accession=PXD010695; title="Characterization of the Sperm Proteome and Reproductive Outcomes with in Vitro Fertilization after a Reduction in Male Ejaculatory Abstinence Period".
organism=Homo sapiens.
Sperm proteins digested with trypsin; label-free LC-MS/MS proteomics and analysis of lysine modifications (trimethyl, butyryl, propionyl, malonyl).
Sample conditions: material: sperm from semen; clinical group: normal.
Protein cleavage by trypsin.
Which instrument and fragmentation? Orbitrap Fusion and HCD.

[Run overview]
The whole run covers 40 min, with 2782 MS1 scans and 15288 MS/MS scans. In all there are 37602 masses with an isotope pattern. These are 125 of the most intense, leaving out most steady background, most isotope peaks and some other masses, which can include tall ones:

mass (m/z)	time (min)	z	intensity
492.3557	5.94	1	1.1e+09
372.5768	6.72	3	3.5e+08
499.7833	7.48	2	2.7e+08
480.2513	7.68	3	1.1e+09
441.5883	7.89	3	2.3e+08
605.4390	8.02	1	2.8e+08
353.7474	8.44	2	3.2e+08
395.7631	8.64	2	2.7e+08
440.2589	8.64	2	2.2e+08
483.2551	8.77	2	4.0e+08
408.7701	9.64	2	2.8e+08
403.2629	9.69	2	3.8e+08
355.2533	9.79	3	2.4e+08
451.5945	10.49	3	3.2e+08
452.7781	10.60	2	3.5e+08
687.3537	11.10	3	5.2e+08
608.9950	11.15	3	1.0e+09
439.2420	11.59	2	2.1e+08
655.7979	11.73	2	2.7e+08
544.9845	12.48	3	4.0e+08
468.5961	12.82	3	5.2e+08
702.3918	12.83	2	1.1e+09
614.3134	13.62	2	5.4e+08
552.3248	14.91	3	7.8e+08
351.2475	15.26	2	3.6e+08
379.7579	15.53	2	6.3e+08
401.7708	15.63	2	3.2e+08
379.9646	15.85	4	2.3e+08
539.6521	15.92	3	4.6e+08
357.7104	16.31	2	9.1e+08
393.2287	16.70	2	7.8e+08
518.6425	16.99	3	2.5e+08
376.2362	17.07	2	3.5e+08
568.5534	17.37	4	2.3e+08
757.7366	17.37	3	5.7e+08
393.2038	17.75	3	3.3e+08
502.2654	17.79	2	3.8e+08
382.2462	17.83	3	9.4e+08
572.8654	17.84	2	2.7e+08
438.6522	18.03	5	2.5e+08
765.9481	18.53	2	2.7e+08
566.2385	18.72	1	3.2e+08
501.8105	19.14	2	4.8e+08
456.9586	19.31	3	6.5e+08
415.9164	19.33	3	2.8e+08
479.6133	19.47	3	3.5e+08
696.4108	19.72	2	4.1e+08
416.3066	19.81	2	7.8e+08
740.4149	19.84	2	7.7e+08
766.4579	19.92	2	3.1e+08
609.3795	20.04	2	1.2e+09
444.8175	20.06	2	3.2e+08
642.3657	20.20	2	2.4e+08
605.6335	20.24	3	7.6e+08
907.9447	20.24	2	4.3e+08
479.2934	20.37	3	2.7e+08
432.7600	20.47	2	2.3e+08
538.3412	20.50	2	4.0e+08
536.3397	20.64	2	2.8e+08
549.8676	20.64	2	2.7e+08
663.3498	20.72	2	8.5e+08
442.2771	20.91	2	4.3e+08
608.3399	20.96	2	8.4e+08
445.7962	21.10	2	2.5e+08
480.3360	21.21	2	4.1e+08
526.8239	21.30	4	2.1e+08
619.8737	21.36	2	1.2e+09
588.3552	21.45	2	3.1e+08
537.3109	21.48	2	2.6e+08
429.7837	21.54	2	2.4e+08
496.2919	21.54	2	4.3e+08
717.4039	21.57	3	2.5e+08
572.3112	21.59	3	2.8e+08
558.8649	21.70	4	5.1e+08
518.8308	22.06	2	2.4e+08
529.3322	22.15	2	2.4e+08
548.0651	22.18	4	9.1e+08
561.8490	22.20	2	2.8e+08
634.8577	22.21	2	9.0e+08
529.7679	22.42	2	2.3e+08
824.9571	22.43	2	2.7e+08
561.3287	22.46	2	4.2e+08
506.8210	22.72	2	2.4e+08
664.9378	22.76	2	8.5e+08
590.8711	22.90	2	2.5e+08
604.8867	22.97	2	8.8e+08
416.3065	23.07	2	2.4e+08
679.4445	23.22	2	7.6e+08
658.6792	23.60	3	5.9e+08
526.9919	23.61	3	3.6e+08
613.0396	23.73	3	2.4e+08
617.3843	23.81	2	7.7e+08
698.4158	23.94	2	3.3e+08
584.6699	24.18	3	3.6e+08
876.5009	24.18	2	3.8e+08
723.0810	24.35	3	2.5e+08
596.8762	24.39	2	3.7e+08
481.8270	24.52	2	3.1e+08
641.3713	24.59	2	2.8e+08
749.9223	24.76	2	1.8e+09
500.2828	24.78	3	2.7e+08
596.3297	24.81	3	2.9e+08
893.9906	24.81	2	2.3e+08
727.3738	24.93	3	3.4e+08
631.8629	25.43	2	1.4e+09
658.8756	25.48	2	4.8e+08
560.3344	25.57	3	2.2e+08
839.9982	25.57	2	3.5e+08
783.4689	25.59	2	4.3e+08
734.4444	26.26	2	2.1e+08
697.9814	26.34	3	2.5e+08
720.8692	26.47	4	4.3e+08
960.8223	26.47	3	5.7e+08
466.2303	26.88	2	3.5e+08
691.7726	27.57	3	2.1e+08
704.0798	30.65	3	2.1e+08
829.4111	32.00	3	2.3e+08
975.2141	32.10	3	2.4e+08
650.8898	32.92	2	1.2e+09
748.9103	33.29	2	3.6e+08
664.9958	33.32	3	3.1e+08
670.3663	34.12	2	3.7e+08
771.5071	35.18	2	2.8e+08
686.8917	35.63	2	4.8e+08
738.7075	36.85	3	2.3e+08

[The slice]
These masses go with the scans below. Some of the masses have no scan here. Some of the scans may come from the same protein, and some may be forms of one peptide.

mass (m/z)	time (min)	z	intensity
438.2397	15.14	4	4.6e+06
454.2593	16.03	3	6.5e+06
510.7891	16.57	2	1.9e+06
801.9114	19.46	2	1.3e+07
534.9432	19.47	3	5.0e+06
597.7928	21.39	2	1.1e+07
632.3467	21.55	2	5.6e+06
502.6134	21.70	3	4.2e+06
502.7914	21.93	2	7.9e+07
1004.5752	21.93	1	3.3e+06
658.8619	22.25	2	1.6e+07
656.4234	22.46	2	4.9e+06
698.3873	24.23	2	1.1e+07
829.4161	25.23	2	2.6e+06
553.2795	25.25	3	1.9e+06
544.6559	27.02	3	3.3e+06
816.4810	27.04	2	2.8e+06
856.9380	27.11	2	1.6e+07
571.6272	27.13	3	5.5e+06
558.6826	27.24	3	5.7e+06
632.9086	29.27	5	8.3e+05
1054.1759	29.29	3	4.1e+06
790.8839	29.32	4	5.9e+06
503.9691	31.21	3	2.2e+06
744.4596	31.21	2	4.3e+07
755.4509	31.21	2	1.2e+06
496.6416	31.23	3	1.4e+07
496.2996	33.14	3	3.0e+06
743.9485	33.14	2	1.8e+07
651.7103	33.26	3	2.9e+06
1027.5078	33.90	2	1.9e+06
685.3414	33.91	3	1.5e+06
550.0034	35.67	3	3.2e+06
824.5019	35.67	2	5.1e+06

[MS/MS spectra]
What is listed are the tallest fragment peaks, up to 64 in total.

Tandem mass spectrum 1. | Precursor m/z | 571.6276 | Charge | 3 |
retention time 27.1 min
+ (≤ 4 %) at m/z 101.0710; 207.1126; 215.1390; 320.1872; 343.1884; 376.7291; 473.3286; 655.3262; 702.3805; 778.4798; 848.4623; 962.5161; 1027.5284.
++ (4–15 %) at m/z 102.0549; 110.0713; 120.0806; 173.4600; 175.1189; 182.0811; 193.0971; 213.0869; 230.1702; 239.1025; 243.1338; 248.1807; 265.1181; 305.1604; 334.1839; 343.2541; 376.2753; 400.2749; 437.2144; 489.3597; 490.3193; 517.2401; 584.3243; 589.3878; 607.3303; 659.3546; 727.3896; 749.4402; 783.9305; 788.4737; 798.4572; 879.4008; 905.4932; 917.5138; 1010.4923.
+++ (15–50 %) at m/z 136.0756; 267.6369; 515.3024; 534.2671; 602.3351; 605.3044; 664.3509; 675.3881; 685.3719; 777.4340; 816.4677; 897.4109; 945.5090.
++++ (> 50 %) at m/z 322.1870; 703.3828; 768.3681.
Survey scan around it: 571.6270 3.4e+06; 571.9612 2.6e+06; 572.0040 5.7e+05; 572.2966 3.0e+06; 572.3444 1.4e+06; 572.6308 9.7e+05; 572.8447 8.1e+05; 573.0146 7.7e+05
Matched peaks: 703.3828 is b5, 322.1870 is y2, 768.3681 is y6, 136.0756 is immonium Y, 897.4109 is y7, 945.5090 is b7, 534.2671 is y4, 685.3719 is b5-H2O, 816.4677 is b6, 605.3044 is y5, 515.3024 is b3, 602.3351 is b4, 675.3881 is a5, 267.6369 is y4^2, 230.1702 is tag ion, 102.0549 is immonium E, 517.2401 is y4-NH3, 584.3243 is b4-H2O, 175.1189 is y1, 879.4008 is y7-H2O, 788.4737 is a6, 437.2144 is y3, 120.0806 is immonium F, 243.1338 is internal-IE, 213.0869 is internal-PD, 343.2541 is b1, 917.5138 is a7, 1010.4923 is y8, 305.1604 is y2-NH3, 798.4572 is b6-H2O, 400.2749 is b2, 215.1390 is internal-TI
Suggested sequence: [TMT6plex]-LGDSTIEYAPDFR 0.99

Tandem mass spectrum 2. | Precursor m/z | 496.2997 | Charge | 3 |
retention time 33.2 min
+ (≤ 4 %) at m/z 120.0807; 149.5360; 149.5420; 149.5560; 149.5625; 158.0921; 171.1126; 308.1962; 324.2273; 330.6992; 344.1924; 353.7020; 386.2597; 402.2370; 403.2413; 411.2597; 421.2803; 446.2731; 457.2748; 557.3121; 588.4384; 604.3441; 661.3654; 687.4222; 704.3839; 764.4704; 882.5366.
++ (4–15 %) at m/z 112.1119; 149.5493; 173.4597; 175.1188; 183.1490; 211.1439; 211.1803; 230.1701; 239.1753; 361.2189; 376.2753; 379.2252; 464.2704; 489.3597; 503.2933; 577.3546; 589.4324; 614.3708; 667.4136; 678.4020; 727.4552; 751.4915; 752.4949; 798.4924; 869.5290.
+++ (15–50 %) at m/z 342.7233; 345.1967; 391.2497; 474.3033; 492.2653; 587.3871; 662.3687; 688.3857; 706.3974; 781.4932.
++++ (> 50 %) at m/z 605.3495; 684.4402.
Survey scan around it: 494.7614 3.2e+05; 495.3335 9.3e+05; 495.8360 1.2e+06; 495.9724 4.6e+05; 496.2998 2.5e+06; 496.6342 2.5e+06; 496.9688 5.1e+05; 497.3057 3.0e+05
Matched peaks: 684.4402 is y6, 605.3495 is b3, 492.2653 is b2, 706.3974 is b4, 391.2497 is y7^2, 781.4932 is y7, 688.3857 is b4-H2O, 474.3033 is y4, 342.7233 is y6^2, 587.3871 is y5, 345.1967 is b1, 577.3546 is a3, 175.1188 is y1, 464.2704 is a2, 678.4020 is a4, 361.2189 is y3, 183.1490 is internal-PL-CO, 211.1439 is internal-PL, 230.1701 is tag ion, 667.4136 is y6-NH3, 764.4704 is y7-NH3, 344.1924 is y3-NH3, 882.5366 is y8, 324.2273 is internal-PLL, 308.1962 is internal-PPL, 158.0921 is y1-NH3, 120.0807 is immonium F, 411.2597 is internal-PLLS, 421.2803 is internal-PPLL, 457.2748 is y4-NH3
Suggested sequence: [TMT6plex]-DFLTPPLLSVR 0.99

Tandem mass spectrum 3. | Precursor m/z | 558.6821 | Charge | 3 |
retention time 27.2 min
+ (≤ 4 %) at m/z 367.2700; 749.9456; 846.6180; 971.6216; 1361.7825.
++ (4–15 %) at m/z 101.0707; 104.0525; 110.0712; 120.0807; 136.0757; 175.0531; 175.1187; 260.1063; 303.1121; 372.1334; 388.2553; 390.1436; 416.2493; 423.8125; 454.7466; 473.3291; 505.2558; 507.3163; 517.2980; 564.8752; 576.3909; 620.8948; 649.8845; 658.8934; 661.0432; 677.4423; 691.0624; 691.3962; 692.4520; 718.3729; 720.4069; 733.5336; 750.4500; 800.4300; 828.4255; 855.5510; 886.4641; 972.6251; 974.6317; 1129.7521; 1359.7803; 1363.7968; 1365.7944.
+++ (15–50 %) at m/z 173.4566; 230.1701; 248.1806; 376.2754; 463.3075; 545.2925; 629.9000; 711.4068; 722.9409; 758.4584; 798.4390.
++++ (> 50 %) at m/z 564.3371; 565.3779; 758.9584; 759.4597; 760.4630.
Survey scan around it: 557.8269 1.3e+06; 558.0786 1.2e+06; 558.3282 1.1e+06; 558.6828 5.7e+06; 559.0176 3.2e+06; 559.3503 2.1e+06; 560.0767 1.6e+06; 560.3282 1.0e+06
Matched peaks: 565.3779 is y5^2, 230.1701 is tag ion, 376.2754 is y1, 545.2925 is b2, 629.9000 is y6^2, 416.2493 is b1, 620.8948 is y6-H2O^2, 733.5336 is y2, 423.8125 is y3^2, 1129.7521 is y5, 388.2553 is a1, 649.8845 is b6^2, 828.4255 is b4, 517.2980 is a2, 800.4300 is a4, 846.6180 is y3, 367.2700 is y2^2
Suggested sequence: [TMT6plex]-WEPWIK[TMT6plex]K[TMT6plex] 0.99
Likely interfering peptide: [TMT6plex]-SQWSPALTISK[TMT6plex] (3+), giving 463.3075 is y2, 576.3909 is y3, 677.4423 is y4, 718.3729 is b4, 886.4641 is b6, 1359.7803 is y10

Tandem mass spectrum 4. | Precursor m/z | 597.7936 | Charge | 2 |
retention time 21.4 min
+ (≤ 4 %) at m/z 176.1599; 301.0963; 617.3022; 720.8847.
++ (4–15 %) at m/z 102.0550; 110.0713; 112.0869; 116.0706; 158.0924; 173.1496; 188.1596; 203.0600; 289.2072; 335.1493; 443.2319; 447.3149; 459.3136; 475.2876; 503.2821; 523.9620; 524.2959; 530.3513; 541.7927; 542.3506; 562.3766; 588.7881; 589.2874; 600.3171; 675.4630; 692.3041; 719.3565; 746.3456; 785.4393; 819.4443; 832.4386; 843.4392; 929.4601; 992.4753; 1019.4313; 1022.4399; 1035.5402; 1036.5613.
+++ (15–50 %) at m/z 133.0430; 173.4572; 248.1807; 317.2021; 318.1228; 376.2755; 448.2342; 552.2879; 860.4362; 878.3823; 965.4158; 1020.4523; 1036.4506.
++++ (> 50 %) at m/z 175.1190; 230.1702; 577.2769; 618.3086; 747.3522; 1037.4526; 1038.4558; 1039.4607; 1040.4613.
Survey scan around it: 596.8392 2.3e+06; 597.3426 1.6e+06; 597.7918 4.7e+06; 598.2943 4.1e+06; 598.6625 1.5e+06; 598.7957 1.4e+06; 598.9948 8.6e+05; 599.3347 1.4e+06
Matched peaks: 747.3522 is b4, 618.3086 is b3, 577.2769 is y4, 230.1702 is tag ion, 175.1190 is y1, 860.4362 is b5, 318.1228 is y2-NH3, 448.2342 is y3, 133.0430 is immonium C(cam), 317.2021 is b1, 878.3823 is y6, 719.3565 is a4, 589.2874 is parent-H2O^2 isotope, 158.0924 is y1-NH3, 692.3041 is y5, 588.7881 is parent-H2O^2, 832.4386 is a5, 112.0869 is immonium R-NH3, 503.2821 is b2, 335.1493 is y2, 289.2072 is a1, 102.0550 is immonium E, 475.2876 is a2
Suggested sequence: [TMT6plex]-SWDEIC[Carbamidomethyl]R 0.99

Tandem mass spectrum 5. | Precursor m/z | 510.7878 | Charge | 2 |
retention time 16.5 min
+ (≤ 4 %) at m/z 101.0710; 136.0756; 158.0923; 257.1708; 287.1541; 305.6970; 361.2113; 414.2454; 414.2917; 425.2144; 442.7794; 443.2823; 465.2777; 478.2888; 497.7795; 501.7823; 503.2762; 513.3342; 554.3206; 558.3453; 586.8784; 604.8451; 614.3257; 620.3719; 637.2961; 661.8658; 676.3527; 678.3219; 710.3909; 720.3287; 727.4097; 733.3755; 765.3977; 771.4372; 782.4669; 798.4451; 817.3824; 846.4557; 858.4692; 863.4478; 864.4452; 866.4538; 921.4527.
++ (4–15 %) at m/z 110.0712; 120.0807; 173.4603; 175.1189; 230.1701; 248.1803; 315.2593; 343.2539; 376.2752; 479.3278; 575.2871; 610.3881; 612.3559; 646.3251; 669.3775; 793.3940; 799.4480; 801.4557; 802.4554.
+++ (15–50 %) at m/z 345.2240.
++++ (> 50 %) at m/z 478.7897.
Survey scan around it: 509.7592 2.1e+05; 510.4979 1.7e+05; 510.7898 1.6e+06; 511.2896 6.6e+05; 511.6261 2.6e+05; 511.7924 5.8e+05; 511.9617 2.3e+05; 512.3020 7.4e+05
Matched peaks: 478.7897 is parent-CH4SO^2, 345.2240 is y3, 612.3559 is b4-CH4SO, 230.1701 is tag ion, 175.1189 is y1, 315.2593 is a1, 343.2539 is b1, 669.3775 is b5-CH4SO, 676.3527 is b4, 614.3257 is y6-CH4SO, 733.3755 is b5, 158.0923 is y1-NH3, 414.2917 is b2, 501.7823 is parent-H2O^2, 846.4557 is b6, 678.3219 is y6
Suggested sequence: [TMT6plex]-IAM[Oxidation]DGLR 0.95

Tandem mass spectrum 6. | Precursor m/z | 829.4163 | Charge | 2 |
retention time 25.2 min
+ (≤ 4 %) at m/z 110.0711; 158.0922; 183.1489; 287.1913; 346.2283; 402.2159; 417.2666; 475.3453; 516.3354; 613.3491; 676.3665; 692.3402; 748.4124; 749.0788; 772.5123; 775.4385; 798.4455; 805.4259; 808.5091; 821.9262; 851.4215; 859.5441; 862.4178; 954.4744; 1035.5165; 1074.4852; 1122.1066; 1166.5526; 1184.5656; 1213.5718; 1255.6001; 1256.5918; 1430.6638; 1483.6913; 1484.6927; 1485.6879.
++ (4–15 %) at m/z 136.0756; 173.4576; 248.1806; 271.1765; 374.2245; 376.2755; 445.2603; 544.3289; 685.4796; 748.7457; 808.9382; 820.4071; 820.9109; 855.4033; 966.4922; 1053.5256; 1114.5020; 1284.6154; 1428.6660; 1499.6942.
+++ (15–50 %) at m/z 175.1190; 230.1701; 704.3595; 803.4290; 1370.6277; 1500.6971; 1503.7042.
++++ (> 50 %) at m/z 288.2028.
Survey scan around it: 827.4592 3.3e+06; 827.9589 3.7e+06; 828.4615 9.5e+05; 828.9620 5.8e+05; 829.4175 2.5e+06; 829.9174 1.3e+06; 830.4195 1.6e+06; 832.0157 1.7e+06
Matched peaks: 288.2028 is y2, 1370.6277 is b11, 803.4290 is b6, 704.3595 is b5, 230.1701 is tag ion, 175.1190 is y1, 544.3289 is b4, 445.2603 is b3, 966.4922 is b7, 1114.5020 is y9, 820.9109 is parent-H2O^2 isotope, 1053.5256 is b8, 374.2245 is b2, 855.4033 is y7, 136.0756 is immonium Y, 271.1765 is y2-NH3, 1284.6154 is y11, 820.4071 is parent-H2O^2, 775.4385 is a6, 417.2666 is a3, 287.1913 is b1, 1035.5165 is b8-H2O, 1184.5656 is b9, 676.3665 is a5, 1213.5718 is y10, 1255.6001 is b10, 516.3354 is a4, 954.4744 is y8, 692.3402 is y6, 346.2283 is a2, 1166.5526 is b9-H2O, 158.0922 is y1-NH3
Suggested sequence: [TMT6plex]-GSAVC[Carbamidomethyl]VYSMADIR 0.99

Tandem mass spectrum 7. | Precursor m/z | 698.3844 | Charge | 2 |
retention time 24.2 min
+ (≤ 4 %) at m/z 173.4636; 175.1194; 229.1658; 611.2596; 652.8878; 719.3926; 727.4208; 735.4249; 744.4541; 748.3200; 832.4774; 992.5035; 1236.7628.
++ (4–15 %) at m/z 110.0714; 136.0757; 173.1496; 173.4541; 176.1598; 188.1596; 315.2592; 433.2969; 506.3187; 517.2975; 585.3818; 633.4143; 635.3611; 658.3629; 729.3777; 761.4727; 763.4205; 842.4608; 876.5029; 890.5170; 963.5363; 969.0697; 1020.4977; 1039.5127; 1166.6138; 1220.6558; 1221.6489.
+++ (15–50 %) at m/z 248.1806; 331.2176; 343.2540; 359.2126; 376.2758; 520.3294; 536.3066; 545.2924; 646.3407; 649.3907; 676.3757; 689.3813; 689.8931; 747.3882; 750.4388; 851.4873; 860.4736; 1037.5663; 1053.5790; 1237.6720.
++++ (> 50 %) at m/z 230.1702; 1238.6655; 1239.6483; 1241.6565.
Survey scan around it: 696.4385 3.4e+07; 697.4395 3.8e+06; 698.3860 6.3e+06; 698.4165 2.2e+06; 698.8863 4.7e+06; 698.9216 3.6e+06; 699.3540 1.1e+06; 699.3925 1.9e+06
Matched peaks: 230.1702 is tag ion, 359.2126 is b1, 1037.5663 is y6, 536.3066 is y2, 376.2758 is y1, 851.4873 is y5, 750.4388 is y4, 545.2924 is b2, 747.3882 is b4, 649.3907 is y3, 331.2176 is a1, 646.3407 is b3, 689.3813 is parent-H2O^2, 860.4736 is b5, 1020.4977 is b6, 517.2975 is a2, 729.3777 is b4-H2O, 842.4608 is b5-H2O, 719.3926 is a4, 992.5035 is a6, 832.4774 is a5
Suggested sequence: [TMT6plex]-EWTTLC[Carbamidomethyl]K[TMT6plex] 0.90
Likely interfering peptide: [TMT6plex]-LYEQLSGK[TMT6plex] (2+), giving 433.2969 is y2, 506.3187 is b2, 520.3294 is y3, 633.4143 is y4, 635.3611 is b3, 761.4727 is y5, 763.4205 is b4, 876.5029 is b5, 890.5170 is y6, 963.5363 is b6, 1053.5790 is y7

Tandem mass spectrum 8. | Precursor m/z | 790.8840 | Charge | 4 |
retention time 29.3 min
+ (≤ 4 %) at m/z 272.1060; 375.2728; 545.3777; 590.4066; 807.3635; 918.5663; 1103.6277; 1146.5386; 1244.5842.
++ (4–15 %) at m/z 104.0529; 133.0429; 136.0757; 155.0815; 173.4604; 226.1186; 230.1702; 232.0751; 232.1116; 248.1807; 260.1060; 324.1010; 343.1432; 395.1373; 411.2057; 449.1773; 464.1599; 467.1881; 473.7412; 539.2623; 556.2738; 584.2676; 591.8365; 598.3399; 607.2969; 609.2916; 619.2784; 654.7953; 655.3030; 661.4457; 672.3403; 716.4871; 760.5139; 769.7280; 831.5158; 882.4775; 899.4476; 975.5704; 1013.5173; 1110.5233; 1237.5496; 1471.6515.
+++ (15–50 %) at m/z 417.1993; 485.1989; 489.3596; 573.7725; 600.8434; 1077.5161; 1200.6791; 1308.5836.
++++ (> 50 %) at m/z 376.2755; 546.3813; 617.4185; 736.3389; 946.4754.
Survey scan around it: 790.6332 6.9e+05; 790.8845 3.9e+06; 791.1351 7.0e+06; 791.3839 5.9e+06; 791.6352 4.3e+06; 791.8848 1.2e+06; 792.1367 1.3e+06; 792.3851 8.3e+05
Matched peaks: 546.3813 is y3, 617.4185 is y4, 376.2755 is y1, 946.4754 is b6, 736.3389 is b4, 600.8434 is y11^2, 1077.5161 is b7, 485.1989 is internal-PGAGSD, 489.3596 is y2, 1308.5836 is b9, 1200.6791 is y11, 136.0757 is immonium Y, 133.0429 is immonium C(cam), 716.4871 is y5, 230.1702 is tag ion, 104.0529 is immonium M, 975.5704 is y8, 882.4775 is b6-CH4SO, 1471.6515 is b10, 607.2969 is b3, 1237.5496 is b8, 831.5158 is y6, 1013.5173 is b7-CH4SO, 672.3403 is b4-CH4SO, 226.1186 is internal-PGA, 324.1010 is internal-YC[Carbamidomethyl], 591.8365 is y11-H2O^2, 232.0751 is internal-C[Carbamidomethyl]A, 395.1373 is internal-C[Carbamidomethyl]AY, 232.1116 is internal-C[Carbamidomethyl]V-CO, 260.1060 is internal-C[Carbamidomethyl]V, 155.0815 is internal-PG, 1244.5842 is b9-CH4SO, 1103.6277 is y10
Suggested sequence: [TMT6plex]-M[Oxidation]TEEPLMC[Carbamidomethyl]AYC[Carbamidomethyl]VTEPGAGSDVAGIK[TMT6plex] 0.99

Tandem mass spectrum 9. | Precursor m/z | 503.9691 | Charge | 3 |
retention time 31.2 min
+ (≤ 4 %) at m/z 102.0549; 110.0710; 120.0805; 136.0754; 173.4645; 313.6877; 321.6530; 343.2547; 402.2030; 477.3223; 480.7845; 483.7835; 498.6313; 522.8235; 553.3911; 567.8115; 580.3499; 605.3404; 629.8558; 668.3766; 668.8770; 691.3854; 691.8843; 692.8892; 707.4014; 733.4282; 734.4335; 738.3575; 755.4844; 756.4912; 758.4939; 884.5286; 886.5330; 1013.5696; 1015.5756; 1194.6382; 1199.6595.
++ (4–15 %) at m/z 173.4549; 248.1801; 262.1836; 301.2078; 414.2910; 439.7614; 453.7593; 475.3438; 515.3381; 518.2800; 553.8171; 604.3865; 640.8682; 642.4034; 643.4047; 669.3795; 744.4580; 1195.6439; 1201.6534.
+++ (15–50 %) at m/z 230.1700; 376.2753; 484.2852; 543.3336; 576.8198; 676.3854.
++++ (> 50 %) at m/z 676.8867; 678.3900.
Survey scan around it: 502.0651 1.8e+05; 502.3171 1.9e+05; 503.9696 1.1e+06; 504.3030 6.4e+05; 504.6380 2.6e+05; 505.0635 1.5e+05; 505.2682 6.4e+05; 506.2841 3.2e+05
Matched peaks: 484.2852 is y6^2, 543.3336 is b3, 376.2753 is y1, 230.1700 is tag ion, 475.3438 is y2, 604.3865 is y3, 642.4034 is b4, 414.2910 is b2, 301.2078 is b1, 515.3381 is a3, 755.4844 is b5, 102.0549 is immonium E
Suggested sequence: [TMT6plex]-ALEVLEEVK[TMT6plex] plus a sodium ion in place of a proton (+21.982 Da), site not determined 0.90

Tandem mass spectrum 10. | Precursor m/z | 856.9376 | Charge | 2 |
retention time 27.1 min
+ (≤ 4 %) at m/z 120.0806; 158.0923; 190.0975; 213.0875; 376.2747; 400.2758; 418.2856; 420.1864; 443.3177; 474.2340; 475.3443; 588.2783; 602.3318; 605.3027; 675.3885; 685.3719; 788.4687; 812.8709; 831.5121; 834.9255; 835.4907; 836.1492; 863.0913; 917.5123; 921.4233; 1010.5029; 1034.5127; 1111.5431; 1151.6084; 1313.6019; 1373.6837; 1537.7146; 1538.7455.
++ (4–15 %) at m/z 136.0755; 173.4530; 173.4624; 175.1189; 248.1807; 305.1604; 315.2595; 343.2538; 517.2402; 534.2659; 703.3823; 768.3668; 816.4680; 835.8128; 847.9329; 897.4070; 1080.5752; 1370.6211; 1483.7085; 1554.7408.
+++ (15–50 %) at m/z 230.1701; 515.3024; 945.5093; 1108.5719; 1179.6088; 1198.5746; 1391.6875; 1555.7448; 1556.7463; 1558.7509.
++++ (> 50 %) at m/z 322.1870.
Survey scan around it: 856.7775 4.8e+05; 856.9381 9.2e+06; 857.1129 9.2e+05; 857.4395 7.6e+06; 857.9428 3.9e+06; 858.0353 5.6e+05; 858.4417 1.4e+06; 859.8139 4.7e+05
The same neutral mass as scan 1, in a different charge state and at about the same time. The peaks in common include that scan's b7, y1, y2, y4, y5, y6, y7 and y8.
Matched peaks: 322.1870 is y2, 1391.6875 is b11, 515.3024 is b3, 945.5093 is b7, 1198.5746 is y10, 230.1701 is tag ion, 1179.6088 is b9, 1108.5719 is b8, 1370.6211 is y12, 175.1189 is y1, 703.3823 is b5, 517.2402 is y4-NH3, 343.2538 is b1, 816.4680 is b6, 768.3668 is y6, 315.2595 is a1, 305.1604 is y2-NH3, 534.2659 is y4, 897.4070 is y7, 847.9329 is parent-H2O^2, 136.0755 is immonium Y, 1080.5752 is a8, 788.4687 is a6, 675.3885 is a5, 213.0875 is internal-PD, 917.5123 is a7, 602.3318 is b4, 1111.5431 is y9, 605.3027 is y5, 1538.7455 is b12, 1010.5029 is y8, 400.2758 is b2, 158.0923 is y1-NH3, 1313.6019 is y11, 1151.6084 is a9, 685.3719 is b5-H2O, 120.0806 is immonium F, 1373.6837 is b11-H2O, 420.1864 is y3-NH3, 588.2783 is y5-NH3
Suggested sequence: [TMT6plex]-LGDSTIEYAPDFR 0.99

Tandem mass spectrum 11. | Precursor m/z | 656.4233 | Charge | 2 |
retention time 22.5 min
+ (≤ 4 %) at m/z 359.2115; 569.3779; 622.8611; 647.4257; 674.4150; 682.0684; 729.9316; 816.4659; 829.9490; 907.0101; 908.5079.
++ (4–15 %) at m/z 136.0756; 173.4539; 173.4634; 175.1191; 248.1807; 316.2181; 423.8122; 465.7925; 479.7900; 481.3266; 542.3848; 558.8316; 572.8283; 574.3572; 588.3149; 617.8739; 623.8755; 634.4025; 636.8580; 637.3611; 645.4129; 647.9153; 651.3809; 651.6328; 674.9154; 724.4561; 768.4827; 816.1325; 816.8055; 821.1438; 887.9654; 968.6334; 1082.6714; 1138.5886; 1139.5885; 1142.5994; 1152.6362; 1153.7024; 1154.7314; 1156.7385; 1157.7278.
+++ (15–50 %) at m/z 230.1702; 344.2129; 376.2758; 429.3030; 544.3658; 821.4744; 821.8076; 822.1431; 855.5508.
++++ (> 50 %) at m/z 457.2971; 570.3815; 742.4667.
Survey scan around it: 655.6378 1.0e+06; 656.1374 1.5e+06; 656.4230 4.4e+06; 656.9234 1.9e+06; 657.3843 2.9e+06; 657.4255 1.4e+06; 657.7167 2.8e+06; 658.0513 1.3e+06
Matched peaks: 742.4667 is y5, 570.3815 is b3, 457.2971 is b2, 544.3658 is y3, 230.1702 is tag ion, 344.2129 is b1, 376.2758 is y1, 855.5508 is y6, 429.3030 is a2, 768.4827 is b5, 645.4129 is y4, 647.9153 is parent-NH3^2, 542.3848 is a3, 968.6334 is y7, 724.4561 is y5-H2O, 316.2181 is a1
Suggested sequence: [TMT6plex]-NLLPTPAK[TMT6plex] 0.99

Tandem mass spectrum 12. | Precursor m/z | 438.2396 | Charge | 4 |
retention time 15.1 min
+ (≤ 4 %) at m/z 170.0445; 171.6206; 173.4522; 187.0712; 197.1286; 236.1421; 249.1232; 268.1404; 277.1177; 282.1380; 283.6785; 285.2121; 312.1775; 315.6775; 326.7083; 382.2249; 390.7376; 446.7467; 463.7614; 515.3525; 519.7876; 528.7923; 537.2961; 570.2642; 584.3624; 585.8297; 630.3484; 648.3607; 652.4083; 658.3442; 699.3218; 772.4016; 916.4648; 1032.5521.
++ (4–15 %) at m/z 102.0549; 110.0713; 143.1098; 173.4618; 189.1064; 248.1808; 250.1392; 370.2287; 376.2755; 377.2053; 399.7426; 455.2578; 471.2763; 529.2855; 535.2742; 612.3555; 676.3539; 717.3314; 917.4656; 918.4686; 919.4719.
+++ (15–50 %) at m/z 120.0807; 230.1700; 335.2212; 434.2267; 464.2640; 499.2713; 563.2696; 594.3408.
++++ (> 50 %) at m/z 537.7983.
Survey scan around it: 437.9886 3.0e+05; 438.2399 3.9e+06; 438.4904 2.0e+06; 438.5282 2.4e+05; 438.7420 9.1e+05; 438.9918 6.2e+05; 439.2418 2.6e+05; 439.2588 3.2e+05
Matched peaks: 537.7983 is y6^2, 563.2696 is b3, 464.2640 is y5^2, 499.2713 is b3-CH4SO, 434.2267 is b2, 594.3408 is y7^2, 120.0807 is immonium F, 335.2212 is y3^2, 230.1700 is tag ion, 399.7426 is y4^2, 377.2053 is b1, 376.2755 is y1, 676.3539 is b4, 102.0549 is immonium E, 370.2287 is b2-CH4SO, 529.2855 is y6-NH3^2, 110.0713 is immonium H, 612.3555 is b4-CH4SO, 455.2578 is y5-H2O^2, 535.2742 is a3, 515.3525 is y2-NH3, 326.7083 is y3-NH3^2, 249.1232 is internal-FE-CO, 187.0712 is internal-GE, 658.3442 is b4-H2O, 528.7923 is y6-H2O^2, 652.4083 is y3-NH3, 277.1177 is internal-FE, 390.7376 is y4-H2O^2, 648.3607 is a4, 585.8297 is y7-NH3^2
Suggested sequence: [TMT6plex]-M[Oxidation]GEIFEEHRK[TMT6plex] 0.99

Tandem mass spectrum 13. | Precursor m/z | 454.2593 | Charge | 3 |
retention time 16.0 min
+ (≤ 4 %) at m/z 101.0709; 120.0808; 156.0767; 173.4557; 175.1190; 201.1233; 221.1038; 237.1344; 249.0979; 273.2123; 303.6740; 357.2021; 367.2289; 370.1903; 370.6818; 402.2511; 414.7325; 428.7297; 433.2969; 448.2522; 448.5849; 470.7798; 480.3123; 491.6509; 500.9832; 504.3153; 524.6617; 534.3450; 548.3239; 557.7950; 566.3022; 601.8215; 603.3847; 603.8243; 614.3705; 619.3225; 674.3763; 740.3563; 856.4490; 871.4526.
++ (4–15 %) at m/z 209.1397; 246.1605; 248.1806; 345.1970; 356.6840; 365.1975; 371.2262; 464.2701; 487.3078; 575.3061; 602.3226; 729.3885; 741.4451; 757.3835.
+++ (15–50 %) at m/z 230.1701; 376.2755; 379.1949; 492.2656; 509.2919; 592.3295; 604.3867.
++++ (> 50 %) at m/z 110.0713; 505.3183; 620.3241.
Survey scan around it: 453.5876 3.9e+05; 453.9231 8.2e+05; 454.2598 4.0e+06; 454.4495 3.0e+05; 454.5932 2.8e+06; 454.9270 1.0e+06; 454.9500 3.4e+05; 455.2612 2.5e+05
Matched peaks: 620.3241 is b3, 110.0713 is immonium H, 505.3183 is y2, 604.3867 is y3, 376.2755 is y1, 379.1949 is b4^2, 492.2656 is b2, 592.3295 is a3, 230.1701 is tag ion, 345.1970 is b1, 757.3835 is b4, 487.3078 is y2-H2O, 371.2262 is y4^2, 741.4451 is y4, 209.1397 is internal-HV-CO, 464.2701 is a2, 729.3885 is a4, 370.6818 is b4-NH3^2, 120.0808 is immonium F, 237.1344 is internal-HV, 740.3563 is b4-NH3, 448.5849 is parent-NH3^3, 428.7297 is b5^2, 101.0709 is immonium Q, 448.2522 is parent-H2O^3, 856.4490 is b5, 370.1903 is b4-H2O^2
Suggested sequence: [TMT6plex]-DFQHVEK[TMT6plex] 0.99

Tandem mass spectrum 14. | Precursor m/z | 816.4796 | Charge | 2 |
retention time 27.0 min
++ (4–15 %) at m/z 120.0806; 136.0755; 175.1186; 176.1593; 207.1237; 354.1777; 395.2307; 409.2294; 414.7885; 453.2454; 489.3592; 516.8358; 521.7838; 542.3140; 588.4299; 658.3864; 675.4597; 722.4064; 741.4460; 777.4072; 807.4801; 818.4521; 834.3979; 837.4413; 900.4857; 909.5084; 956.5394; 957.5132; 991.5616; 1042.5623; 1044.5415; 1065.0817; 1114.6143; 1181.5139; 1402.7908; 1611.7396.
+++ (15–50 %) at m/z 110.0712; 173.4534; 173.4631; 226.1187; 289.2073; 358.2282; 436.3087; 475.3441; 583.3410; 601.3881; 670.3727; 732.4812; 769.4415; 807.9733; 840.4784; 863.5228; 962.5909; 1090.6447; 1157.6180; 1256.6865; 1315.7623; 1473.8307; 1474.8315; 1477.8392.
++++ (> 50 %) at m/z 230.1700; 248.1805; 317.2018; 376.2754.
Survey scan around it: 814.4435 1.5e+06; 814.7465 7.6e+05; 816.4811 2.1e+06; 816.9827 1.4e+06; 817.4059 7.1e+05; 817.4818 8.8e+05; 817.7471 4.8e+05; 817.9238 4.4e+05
Matched peaks: 230.1700 is tag ion, 376.2754 is y1, 317.2018 is b1, 863.5228 is y6, 1315.7623 is y10, 769.4415 is b5, 732.4812 is y5, 807.9733 is parent-NH3^2, 670.3727 is b4, 475.3441 is y2, 226.1187 is internal-PQ, 962.5909 is y7, 289.2073 is a1, 1157.6180 is b9, 358.2282 is y5-NH3^2, 1090.6447 is y8, 1256.6865 is b10, 354.1777 is internal-PQQ, 807.4801 is parent-H2O^2, 542.3140 is b3, 741.4460 is a5, 1044.5415 is b8, 900.4857 is b6, 675.4597 is y4, 658.3864 is y10^2, 453.2454 is internal-PQQV, 588.4299 is y3
Suggested sequence: [TMT6plex]-SPQQVMGSLVK[TMT6plex] 0.99

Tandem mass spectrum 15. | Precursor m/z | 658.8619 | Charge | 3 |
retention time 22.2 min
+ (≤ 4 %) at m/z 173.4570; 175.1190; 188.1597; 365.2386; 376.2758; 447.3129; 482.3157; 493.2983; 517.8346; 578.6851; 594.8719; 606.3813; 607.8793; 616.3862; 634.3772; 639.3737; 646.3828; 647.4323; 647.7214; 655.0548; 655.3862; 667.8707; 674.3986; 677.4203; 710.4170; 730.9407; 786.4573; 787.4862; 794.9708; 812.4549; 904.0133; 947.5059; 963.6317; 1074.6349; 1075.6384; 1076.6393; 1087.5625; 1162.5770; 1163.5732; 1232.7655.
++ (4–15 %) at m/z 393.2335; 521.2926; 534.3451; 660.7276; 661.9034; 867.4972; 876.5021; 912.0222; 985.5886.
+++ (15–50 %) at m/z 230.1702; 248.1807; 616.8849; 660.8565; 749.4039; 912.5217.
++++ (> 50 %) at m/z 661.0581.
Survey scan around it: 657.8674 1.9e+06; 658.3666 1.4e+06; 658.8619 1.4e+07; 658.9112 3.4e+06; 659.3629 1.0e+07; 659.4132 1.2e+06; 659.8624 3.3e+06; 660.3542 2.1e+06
Matched peaks: nothing assigned
Suggested sequence: none found

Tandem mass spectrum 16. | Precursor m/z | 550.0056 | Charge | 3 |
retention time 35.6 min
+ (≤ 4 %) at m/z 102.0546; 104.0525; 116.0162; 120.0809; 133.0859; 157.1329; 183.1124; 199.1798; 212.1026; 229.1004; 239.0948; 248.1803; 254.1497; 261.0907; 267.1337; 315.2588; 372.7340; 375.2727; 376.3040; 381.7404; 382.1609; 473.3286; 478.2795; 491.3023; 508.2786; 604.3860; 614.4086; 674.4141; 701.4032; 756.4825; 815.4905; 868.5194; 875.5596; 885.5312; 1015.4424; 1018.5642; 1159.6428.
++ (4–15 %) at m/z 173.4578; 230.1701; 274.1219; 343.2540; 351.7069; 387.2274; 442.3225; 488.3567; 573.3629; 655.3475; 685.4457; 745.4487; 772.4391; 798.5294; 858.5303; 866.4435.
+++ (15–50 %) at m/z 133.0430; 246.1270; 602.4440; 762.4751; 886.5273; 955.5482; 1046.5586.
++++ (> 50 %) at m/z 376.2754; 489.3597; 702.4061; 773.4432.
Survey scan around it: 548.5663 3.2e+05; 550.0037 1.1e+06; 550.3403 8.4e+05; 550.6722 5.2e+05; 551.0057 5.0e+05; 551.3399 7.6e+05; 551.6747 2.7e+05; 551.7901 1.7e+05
Matched peaks: 773.4432 is b5, 489.3597 is y2, 376.2754 is y1, 702.4061 is b4, 886.5273 is b6, 762.4751 is y4, 602.4440 is y3, 133.0430 is immonium C(cam), 246.1270 is internal-IC[Carbamidomethyl]-CO, 1046.5586 is b7, 442.3225 is b2, 573.3629 is b3, 230.1701 is tag ion, 745.4487 is y4-NH3, 343.2540 is b1, 274.1219 is internal-IC[Carbamidomethyl], 858.5303 is y5-NH3, 1018.5642 is a7, 674.4141 is a4, 102.0546 is immonium E, 315.2588 is a1, 381.7404 is y4^2, 875.5596 is y5, 1159.6428 is b8, 104.0525 is immonium M, 261.0907 is internal-ME, 868.5194 is b6-H2O
Suggested sequence: [TMT6plex]-LVMEAIC[Carbamidomethyl]ILK[TMT6plex] 0.99

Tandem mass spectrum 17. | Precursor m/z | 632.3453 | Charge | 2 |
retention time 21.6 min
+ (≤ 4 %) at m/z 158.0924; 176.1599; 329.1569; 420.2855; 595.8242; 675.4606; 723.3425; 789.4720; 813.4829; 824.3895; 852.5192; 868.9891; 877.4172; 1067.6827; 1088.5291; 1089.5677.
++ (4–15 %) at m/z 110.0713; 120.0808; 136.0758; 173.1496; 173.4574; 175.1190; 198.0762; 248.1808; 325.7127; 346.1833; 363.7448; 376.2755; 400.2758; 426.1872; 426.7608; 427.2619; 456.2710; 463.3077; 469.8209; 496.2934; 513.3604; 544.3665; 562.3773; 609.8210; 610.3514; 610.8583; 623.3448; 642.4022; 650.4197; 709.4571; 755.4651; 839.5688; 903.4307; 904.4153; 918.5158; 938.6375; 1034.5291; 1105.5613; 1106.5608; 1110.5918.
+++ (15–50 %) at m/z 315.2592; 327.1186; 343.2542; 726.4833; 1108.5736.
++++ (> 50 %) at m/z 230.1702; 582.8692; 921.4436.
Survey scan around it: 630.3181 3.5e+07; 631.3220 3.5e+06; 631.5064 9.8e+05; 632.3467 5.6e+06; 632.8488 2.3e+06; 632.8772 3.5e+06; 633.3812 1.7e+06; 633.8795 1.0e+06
Matched peaks: 921.4436 is y8, 230.1702 is tag ion, 343.2542 is b1, 315.2592 is a1, 175.1190 is y1, 513.3604 is a3, 346.1833 is y3, 623.3448 is parent-H2O^2, 642.4022 is b4, 904.4153 is y8-NH3, 918.5158 is b6, 903.4307 is y8-H2O, 120.0808 is immonium F, 158.0924 is y1-NH3, 723.3425 is y6, 824.3895 is y7, 789.4720 is b5, 329.1569 is y3-NH3, 1089.5677 is b8
Suggested sequence: [TMT6plex]-IPTTFENGR 0.99

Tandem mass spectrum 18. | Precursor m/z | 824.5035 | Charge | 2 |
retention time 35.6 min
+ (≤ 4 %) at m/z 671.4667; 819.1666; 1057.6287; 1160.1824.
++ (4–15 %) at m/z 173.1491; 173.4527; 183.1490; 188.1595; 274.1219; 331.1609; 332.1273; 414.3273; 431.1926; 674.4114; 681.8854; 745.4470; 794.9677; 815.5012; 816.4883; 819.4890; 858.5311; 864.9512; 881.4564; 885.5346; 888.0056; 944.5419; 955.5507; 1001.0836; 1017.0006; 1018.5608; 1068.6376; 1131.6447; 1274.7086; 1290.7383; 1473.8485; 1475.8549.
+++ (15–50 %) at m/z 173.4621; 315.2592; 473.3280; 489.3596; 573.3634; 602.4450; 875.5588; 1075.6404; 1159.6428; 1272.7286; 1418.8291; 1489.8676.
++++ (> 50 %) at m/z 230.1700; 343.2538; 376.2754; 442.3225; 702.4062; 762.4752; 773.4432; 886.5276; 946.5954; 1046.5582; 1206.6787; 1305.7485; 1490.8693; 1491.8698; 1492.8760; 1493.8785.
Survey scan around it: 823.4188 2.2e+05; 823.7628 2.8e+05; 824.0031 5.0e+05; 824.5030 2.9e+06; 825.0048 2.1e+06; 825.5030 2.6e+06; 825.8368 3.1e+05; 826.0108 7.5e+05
Same neutral mass as scan 16, at another charge and at about the same time. Recurring here: that scan's b6, b7, b8, y1, y2, y3, y4 and y5.
Matched peaks: 230.1700 is tag ion, 343.2538 is b1, 773.4432 is b5, 762.4752 is y4, 376.2754 is y1, 1206.6787 is y8, 442.3225 is b2, 886.5276 is b6, 702.4062 is b4, 1305.7485 is y9, 946.5954 is y6, 1046.5582 is b7, 489.3596 is y2, 875.5588 is y5, 1159.6428 is b8, 1075.6404 is y7, 573.3634 is b3, 315.2592 is a1, 1272.7286 is b9, 602.4450 is y3, 815.5012 is parent-H2O^2, 745.4470 is y4-NH3, 674.4114 is a4, 1018.5608 is a7, 414.3273 is a2, 858.5311 is y5-NH3, 1131.6447 is a8, 431.1926 is internal-VMEA, 332.1273 is internal-MEA, 274.1219 is internal-IC[Carbamidomethyl], 1057.6287 is y7-H2O
Suggested sequence: [TMT6plex]-LVMEAIC[Carbamidomethyl]ILK[TMT6plex] 0.99

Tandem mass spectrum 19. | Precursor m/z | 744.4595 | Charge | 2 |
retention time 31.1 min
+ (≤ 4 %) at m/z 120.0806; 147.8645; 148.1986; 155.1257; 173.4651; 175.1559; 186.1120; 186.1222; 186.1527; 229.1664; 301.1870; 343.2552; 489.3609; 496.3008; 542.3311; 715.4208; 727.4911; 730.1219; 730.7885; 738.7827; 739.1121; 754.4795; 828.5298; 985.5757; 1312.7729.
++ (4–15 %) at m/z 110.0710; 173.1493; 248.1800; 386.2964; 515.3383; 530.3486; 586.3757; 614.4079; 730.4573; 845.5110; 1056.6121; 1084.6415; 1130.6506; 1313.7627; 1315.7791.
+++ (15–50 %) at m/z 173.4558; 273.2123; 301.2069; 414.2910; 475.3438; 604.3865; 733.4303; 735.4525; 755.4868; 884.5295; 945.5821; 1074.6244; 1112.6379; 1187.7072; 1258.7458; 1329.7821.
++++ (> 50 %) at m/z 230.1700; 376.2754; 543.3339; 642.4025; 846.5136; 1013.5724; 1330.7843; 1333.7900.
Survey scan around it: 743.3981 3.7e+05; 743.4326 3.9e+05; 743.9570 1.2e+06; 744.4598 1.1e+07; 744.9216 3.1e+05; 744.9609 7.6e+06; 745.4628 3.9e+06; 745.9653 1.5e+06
Against scan 9, this peptide measures about 21.98 Da lighter. The peaks in common include that scan's b1, b2, b3, b4, b5, y1, y2 and y3.
Matched peaks: 543.3339 is b3, 230.1700 is tag ion, 376.2754 is y1, 642.4025 is b4, 1013.5724 is b7, 846.5136 is y5, 301.2069 is b1, 884.5295 is b6, 755.4868 is b5, 945.5821 is y6, 1187.7072 is y8, 475.3438 is y2, 733.4303 is y4, 1074.6244 is y7, 414.2910 is b2, 1112.6379 is b8, 604.3865 is y3, 735.4525 is parent-H2O^2, 273.2123 is a1, 386.2964 is a2, 515.3383 is a3, 614.4079 is a4, 1084.6415 is a8, 1056.6121 is y7-H2O, 586.3757 is y3-H2O, 985.5757 is a7, 715.4208 is y4-H2O, 727.4911 is a5
Suggested sequence: [TMT6plex]-ALEVLEEVK[TMT6plex] 0.99

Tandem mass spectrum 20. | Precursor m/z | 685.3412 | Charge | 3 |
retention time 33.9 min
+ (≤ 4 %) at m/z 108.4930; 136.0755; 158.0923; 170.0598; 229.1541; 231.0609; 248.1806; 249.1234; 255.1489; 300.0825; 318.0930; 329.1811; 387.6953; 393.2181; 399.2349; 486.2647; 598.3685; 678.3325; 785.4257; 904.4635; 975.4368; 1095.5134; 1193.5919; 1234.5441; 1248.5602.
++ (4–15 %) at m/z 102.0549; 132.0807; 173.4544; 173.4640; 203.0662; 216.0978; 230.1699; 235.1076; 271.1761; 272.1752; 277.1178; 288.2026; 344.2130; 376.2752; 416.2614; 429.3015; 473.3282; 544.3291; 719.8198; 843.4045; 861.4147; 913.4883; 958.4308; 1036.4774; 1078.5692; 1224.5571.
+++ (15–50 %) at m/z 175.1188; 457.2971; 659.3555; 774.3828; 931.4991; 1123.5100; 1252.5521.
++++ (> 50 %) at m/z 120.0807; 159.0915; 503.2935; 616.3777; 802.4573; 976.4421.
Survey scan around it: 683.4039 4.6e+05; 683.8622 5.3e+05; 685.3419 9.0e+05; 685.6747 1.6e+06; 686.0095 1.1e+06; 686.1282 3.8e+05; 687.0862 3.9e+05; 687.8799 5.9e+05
Matched peaks: 976.4421 is b7, 503.2935 is y4, 120.0807 is immonium F, 159.0915 is immonium W, 802.4573 is y6, 616.3777 is y5, 1252.5521 is b9, 931.4991 is y7, 774.3828 is b5, 659.3555 is b4, 1123.5100 is b8, 457.2971 is b2, 175.1188 is y1, 544.3291 is b3, 344.2130 is b1, 288.2026 is y2, 416.2614 is y3, 230.1699 is tag ion, 1224.5571 is a9, 861.4147 is b6, 277.1178 is internal-FE, 1078.5692 is y8, 958.4308 is b7-H2O, 913.4883 is y7-H2O, 271.1761 is y2-NH3, 102.0549 is immonium E, 429.3015 is a2, 216.0978 is internal-SQ, 843.4045 is b6-H2O, 203.0662 is internal-SD, 1095.5134 is a8, 393.2181 is y6-NH3^2, 231.0609 is internal-DD, 1234.5441 is b9-H2O, 318.0930 is internal-SDD, 486.2647 is y4-NH3, 785.4257 is y6-NH3, 300.0825 is internal-SDD-H2O, 249.1234 is internal-FE-CO, 1193.5919 is y9, 399.2349 is y3-NH3, 158.0923 is y1-NH3, 329.1811 is internal-LSQ, 598.3685 is y5-H2O
Suggested sequence: [TMT6plex]-NISDDSDFEWLSQLR 0.99

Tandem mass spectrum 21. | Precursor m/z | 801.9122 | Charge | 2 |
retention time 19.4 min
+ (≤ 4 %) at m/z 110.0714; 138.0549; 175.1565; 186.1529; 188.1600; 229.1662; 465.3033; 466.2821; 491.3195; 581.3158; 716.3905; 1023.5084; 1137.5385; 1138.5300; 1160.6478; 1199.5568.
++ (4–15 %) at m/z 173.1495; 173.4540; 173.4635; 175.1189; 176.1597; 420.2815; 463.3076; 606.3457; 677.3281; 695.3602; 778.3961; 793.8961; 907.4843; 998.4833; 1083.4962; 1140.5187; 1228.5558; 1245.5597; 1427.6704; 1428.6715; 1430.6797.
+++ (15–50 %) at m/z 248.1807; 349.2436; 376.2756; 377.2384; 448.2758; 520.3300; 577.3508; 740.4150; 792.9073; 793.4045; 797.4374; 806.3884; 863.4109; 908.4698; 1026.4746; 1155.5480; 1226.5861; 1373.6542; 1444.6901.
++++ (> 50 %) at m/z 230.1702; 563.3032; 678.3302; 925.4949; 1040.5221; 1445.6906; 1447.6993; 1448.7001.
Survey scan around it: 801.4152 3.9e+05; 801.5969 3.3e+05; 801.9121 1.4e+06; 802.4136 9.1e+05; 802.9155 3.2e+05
Matched peaks: 678.3302 is b4, 230.1702 is tag ion, 563.3032 is b3, 925.4949 is y7, 1040.5221 is y8, 577.3508 is y4, 377.2384 is b1, 797.4374 is y6, 793.4045 is parent-NH3^2, 792.9073 is parent-H2O^2, 1226.5861 is y10, 908.4698 is y7-NH3, 376.2756 is y1, 806.3884 is b5, 863.4109 is b6, 1155.5480 is y9, 1026.4746 is b7, 740.4150 is y5, 448.2758 is b2, 349.2436 is a1, 520.3300 is y3, 463.3076 is y2, 998.4833 is a7, 1083.4962 is b8, 1140.5187 is b9, 778.3961 is a5, 907.4843 is y7-H2O, 420.2815 is a2, 1138.5300 is y9-NH3, 1137.5385 is y9-H2O
Suggested sequence: [TMT6plex]-FADDQGYGGSK[TMT6plex] 0.99

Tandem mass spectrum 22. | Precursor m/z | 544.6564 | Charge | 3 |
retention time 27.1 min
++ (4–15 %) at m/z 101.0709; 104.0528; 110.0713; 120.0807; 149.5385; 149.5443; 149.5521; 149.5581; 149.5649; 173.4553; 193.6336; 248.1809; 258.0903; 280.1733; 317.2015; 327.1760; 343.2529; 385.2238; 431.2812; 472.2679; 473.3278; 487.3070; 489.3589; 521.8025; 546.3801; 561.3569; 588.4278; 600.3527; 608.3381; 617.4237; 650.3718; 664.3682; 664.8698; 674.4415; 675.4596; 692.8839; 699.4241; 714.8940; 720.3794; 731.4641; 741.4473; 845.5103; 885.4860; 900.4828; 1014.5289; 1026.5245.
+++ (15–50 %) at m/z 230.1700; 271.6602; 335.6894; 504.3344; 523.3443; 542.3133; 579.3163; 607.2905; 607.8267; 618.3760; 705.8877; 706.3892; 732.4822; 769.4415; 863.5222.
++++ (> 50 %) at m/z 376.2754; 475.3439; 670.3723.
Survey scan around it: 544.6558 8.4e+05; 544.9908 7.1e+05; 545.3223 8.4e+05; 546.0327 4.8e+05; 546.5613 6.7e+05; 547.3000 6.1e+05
The same neutral mass as scan 14, in a different charge state and at about the same time. The peaks in common include scan 14's b5, b6, y1, y2, y3, y4, y5 and y6.
Matched peaks: 376.2754 is y1, 475.3439 is y2, 670.3723 is b4, 732.4822 is y5, 769.4415 is b5, 542.3133 is b3, 230.1700 is tag ion, 863.5222 is y6, 588.4278 is y3, 1026.5245 is b8-H2O, 675.4596 is y4, 317.2015 is b1, 101.0709 is immonium Q, 104.0528 is immonium M, 900.4828 is b6, 845.5103 is y6-H2O, 741.4473 is a5
Suggested sequence: [TMT6plex]-SPQQVMGSLVK[TMT6plex] 0.99

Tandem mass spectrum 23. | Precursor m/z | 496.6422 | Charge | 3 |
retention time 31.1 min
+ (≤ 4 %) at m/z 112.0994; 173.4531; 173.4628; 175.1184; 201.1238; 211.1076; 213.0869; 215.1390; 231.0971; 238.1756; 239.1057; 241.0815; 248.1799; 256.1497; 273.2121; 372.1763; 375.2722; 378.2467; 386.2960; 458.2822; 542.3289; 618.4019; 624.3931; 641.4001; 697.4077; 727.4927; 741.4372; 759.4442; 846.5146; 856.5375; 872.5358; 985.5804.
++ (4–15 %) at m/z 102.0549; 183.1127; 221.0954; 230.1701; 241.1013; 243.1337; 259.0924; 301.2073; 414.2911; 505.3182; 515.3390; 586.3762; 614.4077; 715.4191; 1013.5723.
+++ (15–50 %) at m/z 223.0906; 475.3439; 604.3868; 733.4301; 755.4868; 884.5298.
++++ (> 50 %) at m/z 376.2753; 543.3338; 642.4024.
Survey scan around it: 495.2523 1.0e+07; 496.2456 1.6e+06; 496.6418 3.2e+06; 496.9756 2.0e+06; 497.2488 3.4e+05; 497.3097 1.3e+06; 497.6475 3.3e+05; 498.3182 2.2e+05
Same neutral mass as scan 19, at another charge and at about the same time. Shared peaks include that scan's b5, b6, b7, y1, y2, y3, y4 and y5.
Matched peaks: 642.4024 is b4, 376.2753 is y1, 543.3338 is b3, 475.3439 is y2, 604.3868 is y3, 755.4868 is b5, 733.4301 is y4, 884.5298 is b6, 102.0549 is immonium E, 715.4191 is y4-H2O, 230.1701 is tag ion, 1013.5723 is b7, 614.4077 is a4, 243.1337 is internal-LE, 586.3762 is y3-H2O, 414.2911 is b2, 259.0924 is internal-EE, 515.3390 is a3, 301.2073 is b1, 238.1756 is y2^2, 241.0815 is internal-EE-H2O, 846.5146 is y5, 215.1390 is internal-LE-CO, 727.4927 is a5, 231.0971 is internal-EE-CO, 856.5375 is a6, 624.3931 is b4-H2O, 372.1763 is internal-LEE, 386.2960 is a2, 985.5804 is a7, 273.2121 is a1
Suggested sequence: [TMT6plex]-ALEVLEEVK[TMT6plex] 0.99

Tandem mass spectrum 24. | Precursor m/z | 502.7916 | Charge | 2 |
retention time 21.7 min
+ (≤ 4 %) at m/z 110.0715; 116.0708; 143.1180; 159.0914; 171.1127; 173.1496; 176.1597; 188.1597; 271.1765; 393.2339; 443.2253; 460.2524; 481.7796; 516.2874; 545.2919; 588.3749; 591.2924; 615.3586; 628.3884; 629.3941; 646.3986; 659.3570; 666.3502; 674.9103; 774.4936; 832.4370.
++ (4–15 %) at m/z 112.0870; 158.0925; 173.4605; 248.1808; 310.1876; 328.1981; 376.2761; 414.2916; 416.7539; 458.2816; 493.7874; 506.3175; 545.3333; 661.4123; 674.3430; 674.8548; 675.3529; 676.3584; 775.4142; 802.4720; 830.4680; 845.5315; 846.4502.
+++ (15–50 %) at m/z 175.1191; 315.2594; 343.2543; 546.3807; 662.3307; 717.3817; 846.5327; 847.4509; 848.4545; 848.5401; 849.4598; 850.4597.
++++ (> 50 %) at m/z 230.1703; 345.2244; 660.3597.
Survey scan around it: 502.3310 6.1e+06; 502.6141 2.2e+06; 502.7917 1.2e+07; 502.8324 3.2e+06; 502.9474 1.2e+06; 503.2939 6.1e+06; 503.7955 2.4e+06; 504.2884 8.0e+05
Against scan 5, this peptide measures about 15.99 Da lighter. The peaks in common include that scan's b1, b2, y1 and y3. Shifted by that mass: that scan's b4 to 660.3597, b5 to 717.3817, b6 to 830.4680, y6 to 662.3307.
Matched peaks: 345.2244 is y3, 660.3597 is b4, 230.1703 is tag ion, 175.1191 is y1, 717.3817 is b5, 343.2543 is b1, 662.3307 is y6, 315.2594 is a1, 414.2916 is b2, 158.0925 is y1-NH3, 545.3333 is b3, 830.4680 is b6, 802.4720 is a6, 493.7874 is parent-H2O^2, 328.1981 is y3-NH3, 112.0870 is immonium R-NH3, 271.1765 is y2-NH3, 143.1180 is internal-GL-CO, 443.2253 is y4-NH3, 591.2924 is y5, 460.2524 is y4, 171.1127 is internal-GL
Suggested sequence: [TMT6plex]-IAMDGLR 0.98

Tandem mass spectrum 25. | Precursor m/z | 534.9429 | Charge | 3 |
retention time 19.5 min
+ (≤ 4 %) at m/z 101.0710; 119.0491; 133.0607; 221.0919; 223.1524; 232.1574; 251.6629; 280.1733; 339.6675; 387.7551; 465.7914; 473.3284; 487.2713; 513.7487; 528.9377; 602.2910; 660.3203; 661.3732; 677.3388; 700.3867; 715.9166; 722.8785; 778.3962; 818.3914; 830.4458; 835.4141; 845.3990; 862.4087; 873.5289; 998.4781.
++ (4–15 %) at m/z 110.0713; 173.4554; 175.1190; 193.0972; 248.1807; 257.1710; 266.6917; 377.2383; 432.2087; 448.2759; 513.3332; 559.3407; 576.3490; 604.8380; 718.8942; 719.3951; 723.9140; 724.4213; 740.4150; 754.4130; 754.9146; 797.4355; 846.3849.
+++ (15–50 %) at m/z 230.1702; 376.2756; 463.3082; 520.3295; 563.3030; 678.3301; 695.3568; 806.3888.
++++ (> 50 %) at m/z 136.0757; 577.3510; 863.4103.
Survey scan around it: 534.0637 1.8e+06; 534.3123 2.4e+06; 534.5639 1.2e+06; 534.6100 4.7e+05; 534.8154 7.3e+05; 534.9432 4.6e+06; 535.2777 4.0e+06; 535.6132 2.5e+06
The same neutral mass as scan 21, in a different charge state and at about the same time. Shared peaks include scan 21's b5, b6, y1, y2, y3, y4, y5 and y6.
Matched peaks: 577.3510 is y4, 136.0757 is immonium Y, 863.4103 is b6, 678.3301 is b4, 520.3295 is y3, 376.2756 is y1, 563.3030 is b3, 230.1702 is tag ion, 806.3888 is b5, 463.3082 is y2, 448.2759 is b2, 846.3849 is b6-NH3, 740.4150 is y5, 193.0972 is internal-GY-CO, 797.4355 is y6, 377.2383 is b1, 559.3407 is y4-H2O, 221.0919 is internal-GY, 835.4141 is a6, 280.1733 is y4-H2O^2, 778.3962 is a5, 251.6629 is y3-H2O^2, 845.3990 is b6-H2O, 101.0710 is immonium Q, 223.1524 is y2-H2O^2, 660.3203 is b4-H2O, 528.9377 is parent-H2O^3, 232.1574 is y2^2
Suggested sequence: [TMT6plex]-FADDQGYGGSK[TMT6plex] 0.99

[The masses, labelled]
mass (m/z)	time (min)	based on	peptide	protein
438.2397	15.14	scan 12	[TMT6plex]-M[Oxidation]GEIFEEHRK[TMT6plex]	DNAH7
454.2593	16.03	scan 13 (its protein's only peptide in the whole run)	[TMT6plex]-DFQHVEK[TMT6plex]	STAP2 (rests on one peptide)
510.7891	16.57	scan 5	[TMT6plex]-IAM[Oxidation]DGLR	DNAH7 (or a close relative)
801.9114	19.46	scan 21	[TMT6plex]-FADDQGYGGSK[TMT6plex]	DNAH7
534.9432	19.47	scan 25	[TMT6plex]-FADDQGYGGSK[TMT6plex]	DNAH7
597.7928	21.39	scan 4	[TMT6plex]-SWDEIC[Carbamidomethyl]R	DNAH7
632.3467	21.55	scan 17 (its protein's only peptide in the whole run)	[TMT6plex]-IPTTFENGR	APOD (rests on one peptide)
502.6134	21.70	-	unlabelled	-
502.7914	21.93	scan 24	[TMT6plex]-IAMDGLR	DNAH7 (or a close relative)
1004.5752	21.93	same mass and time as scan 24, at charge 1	[TMT6plex]-IAMDGLR	DNAH7 (or a close relative)
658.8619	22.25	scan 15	unlabelled	-
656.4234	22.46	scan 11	[TMT6plex]-NLLPTPAK[TMT6plex]	DNAH7
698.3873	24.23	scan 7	[TMT6plex]-EWTTLC[Carbamidomethyl]K[TMT6plex]	DNAH7
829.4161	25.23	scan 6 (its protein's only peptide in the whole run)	[TMT6plex]-GSAVC[Carbamidomethyl]VYSMADIR	SEMA3D (or a close relative) (rests on one peptide)
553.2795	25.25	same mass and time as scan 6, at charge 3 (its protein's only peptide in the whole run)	[TMT6plex]-GSAVC[Carbamidomethyl]VYSMADIR	SEMA3D (or a close relative) (rests on one peptide)
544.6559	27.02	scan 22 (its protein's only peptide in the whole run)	[TMT6plex]-SPQQVMGSLVK[TMT6plex]	CIAO3 (or a close relative) (rests on one peptide)
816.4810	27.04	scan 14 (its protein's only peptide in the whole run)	[TMT6plex]-SPQQVMGSLVK[TMT6plex]	CIAO3 (or a close relative) (rests on one peptide)
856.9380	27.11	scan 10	[TMT6plex]-LGDSTIEYAPDFR	DNAH7
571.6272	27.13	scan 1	[TMT6plex]-LGDSTIEYAPDFR	DNAH7
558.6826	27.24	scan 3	[TMT6plex]-WEPWIK[TMT6plex]K[TMT6plex]	DNAH7
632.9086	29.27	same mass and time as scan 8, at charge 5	[TMT6plex]-M[Oxidation]TEEPLMC[Carbamidomethyl]AYC[Carbamidomethyl]VTEPGAGSDVAGIK[TMT6plex]	ACADM
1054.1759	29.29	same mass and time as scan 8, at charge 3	[TMT6plex]-M[Oxidation]TEEPLMC[Carbamidomethyl]AYC[Carbamidomethyl]VTEPGAGSDVAGIK[TMT6plex]	ACADM
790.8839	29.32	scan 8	[TMT6plex]-M[Oxidation]TEEPLMC[Carbamidomethyl]AYC[Carbamidomethyl]VTEPGAGSDVAGIK[TMT6plex]	ACADM
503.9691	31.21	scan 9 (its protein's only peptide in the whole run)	[TMT6plex]-ALEVLEEVK[TMT6plex] with a sodium ion in place of a proton (+21.982 Da); the site is not settled	CCT6B (rests on one peptide)
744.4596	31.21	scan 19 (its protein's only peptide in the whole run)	[TMT6plex]-ALEVLEEVK[TMT6plex]	CCT6B (rests on one peptide)
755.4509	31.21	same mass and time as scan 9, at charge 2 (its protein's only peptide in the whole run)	[TMT6plex]-ALEVLEEVK[TMT6plex] plus a sodium ion in place of a proton (+21.982 Da), site not determined	CCT6B (rests on one peptide)
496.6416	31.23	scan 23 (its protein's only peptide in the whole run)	[TMT6plex]-ALEVLEEVK[TMT6plex]	CCT6B (rests on one peptide)
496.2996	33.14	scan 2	[TMT6plex]-DFLTPPLLSVR	AP2A1
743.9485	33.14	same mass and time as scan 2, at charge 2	[TMT6plex]-DFLTPPLLSVR	AP2A1
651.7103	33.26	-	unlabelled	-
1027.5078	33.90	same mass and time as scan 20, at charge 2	[TMT6plex]-NISDDSDFEWLSQLR	DNAH7
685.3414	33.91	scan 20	[TMT6plex]-NISDDSDFEWLSQLR	DNAH7
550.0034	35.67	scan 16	[TMT6plex]-LVMEAIC[Carbamidomethyl]ILK[TMT6plex]	DNAH7
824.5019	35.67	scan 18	[TMT6plex]-LVMEAIC[Carbamidomethyl]ILK[TMT6plex]	DNAH7

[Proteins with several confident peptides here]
- Scans 1, 3, 4, 5, 7, 10, 11, 12, 16, 18, 20, 21, 24 and 25: 10 peptides of Dynein axonemal heavy chain 7 (DNAH7, Q8WXX0). These scans cover residues 663-672, 1257-1271, 1926-1932, 2166-2173, 2706-2715, 2826-2832, 2932-2938, 3066-3078, 3327-3333 and 3447-3457 of its 4024 residues. 1 of the peptides could also come from a close relative.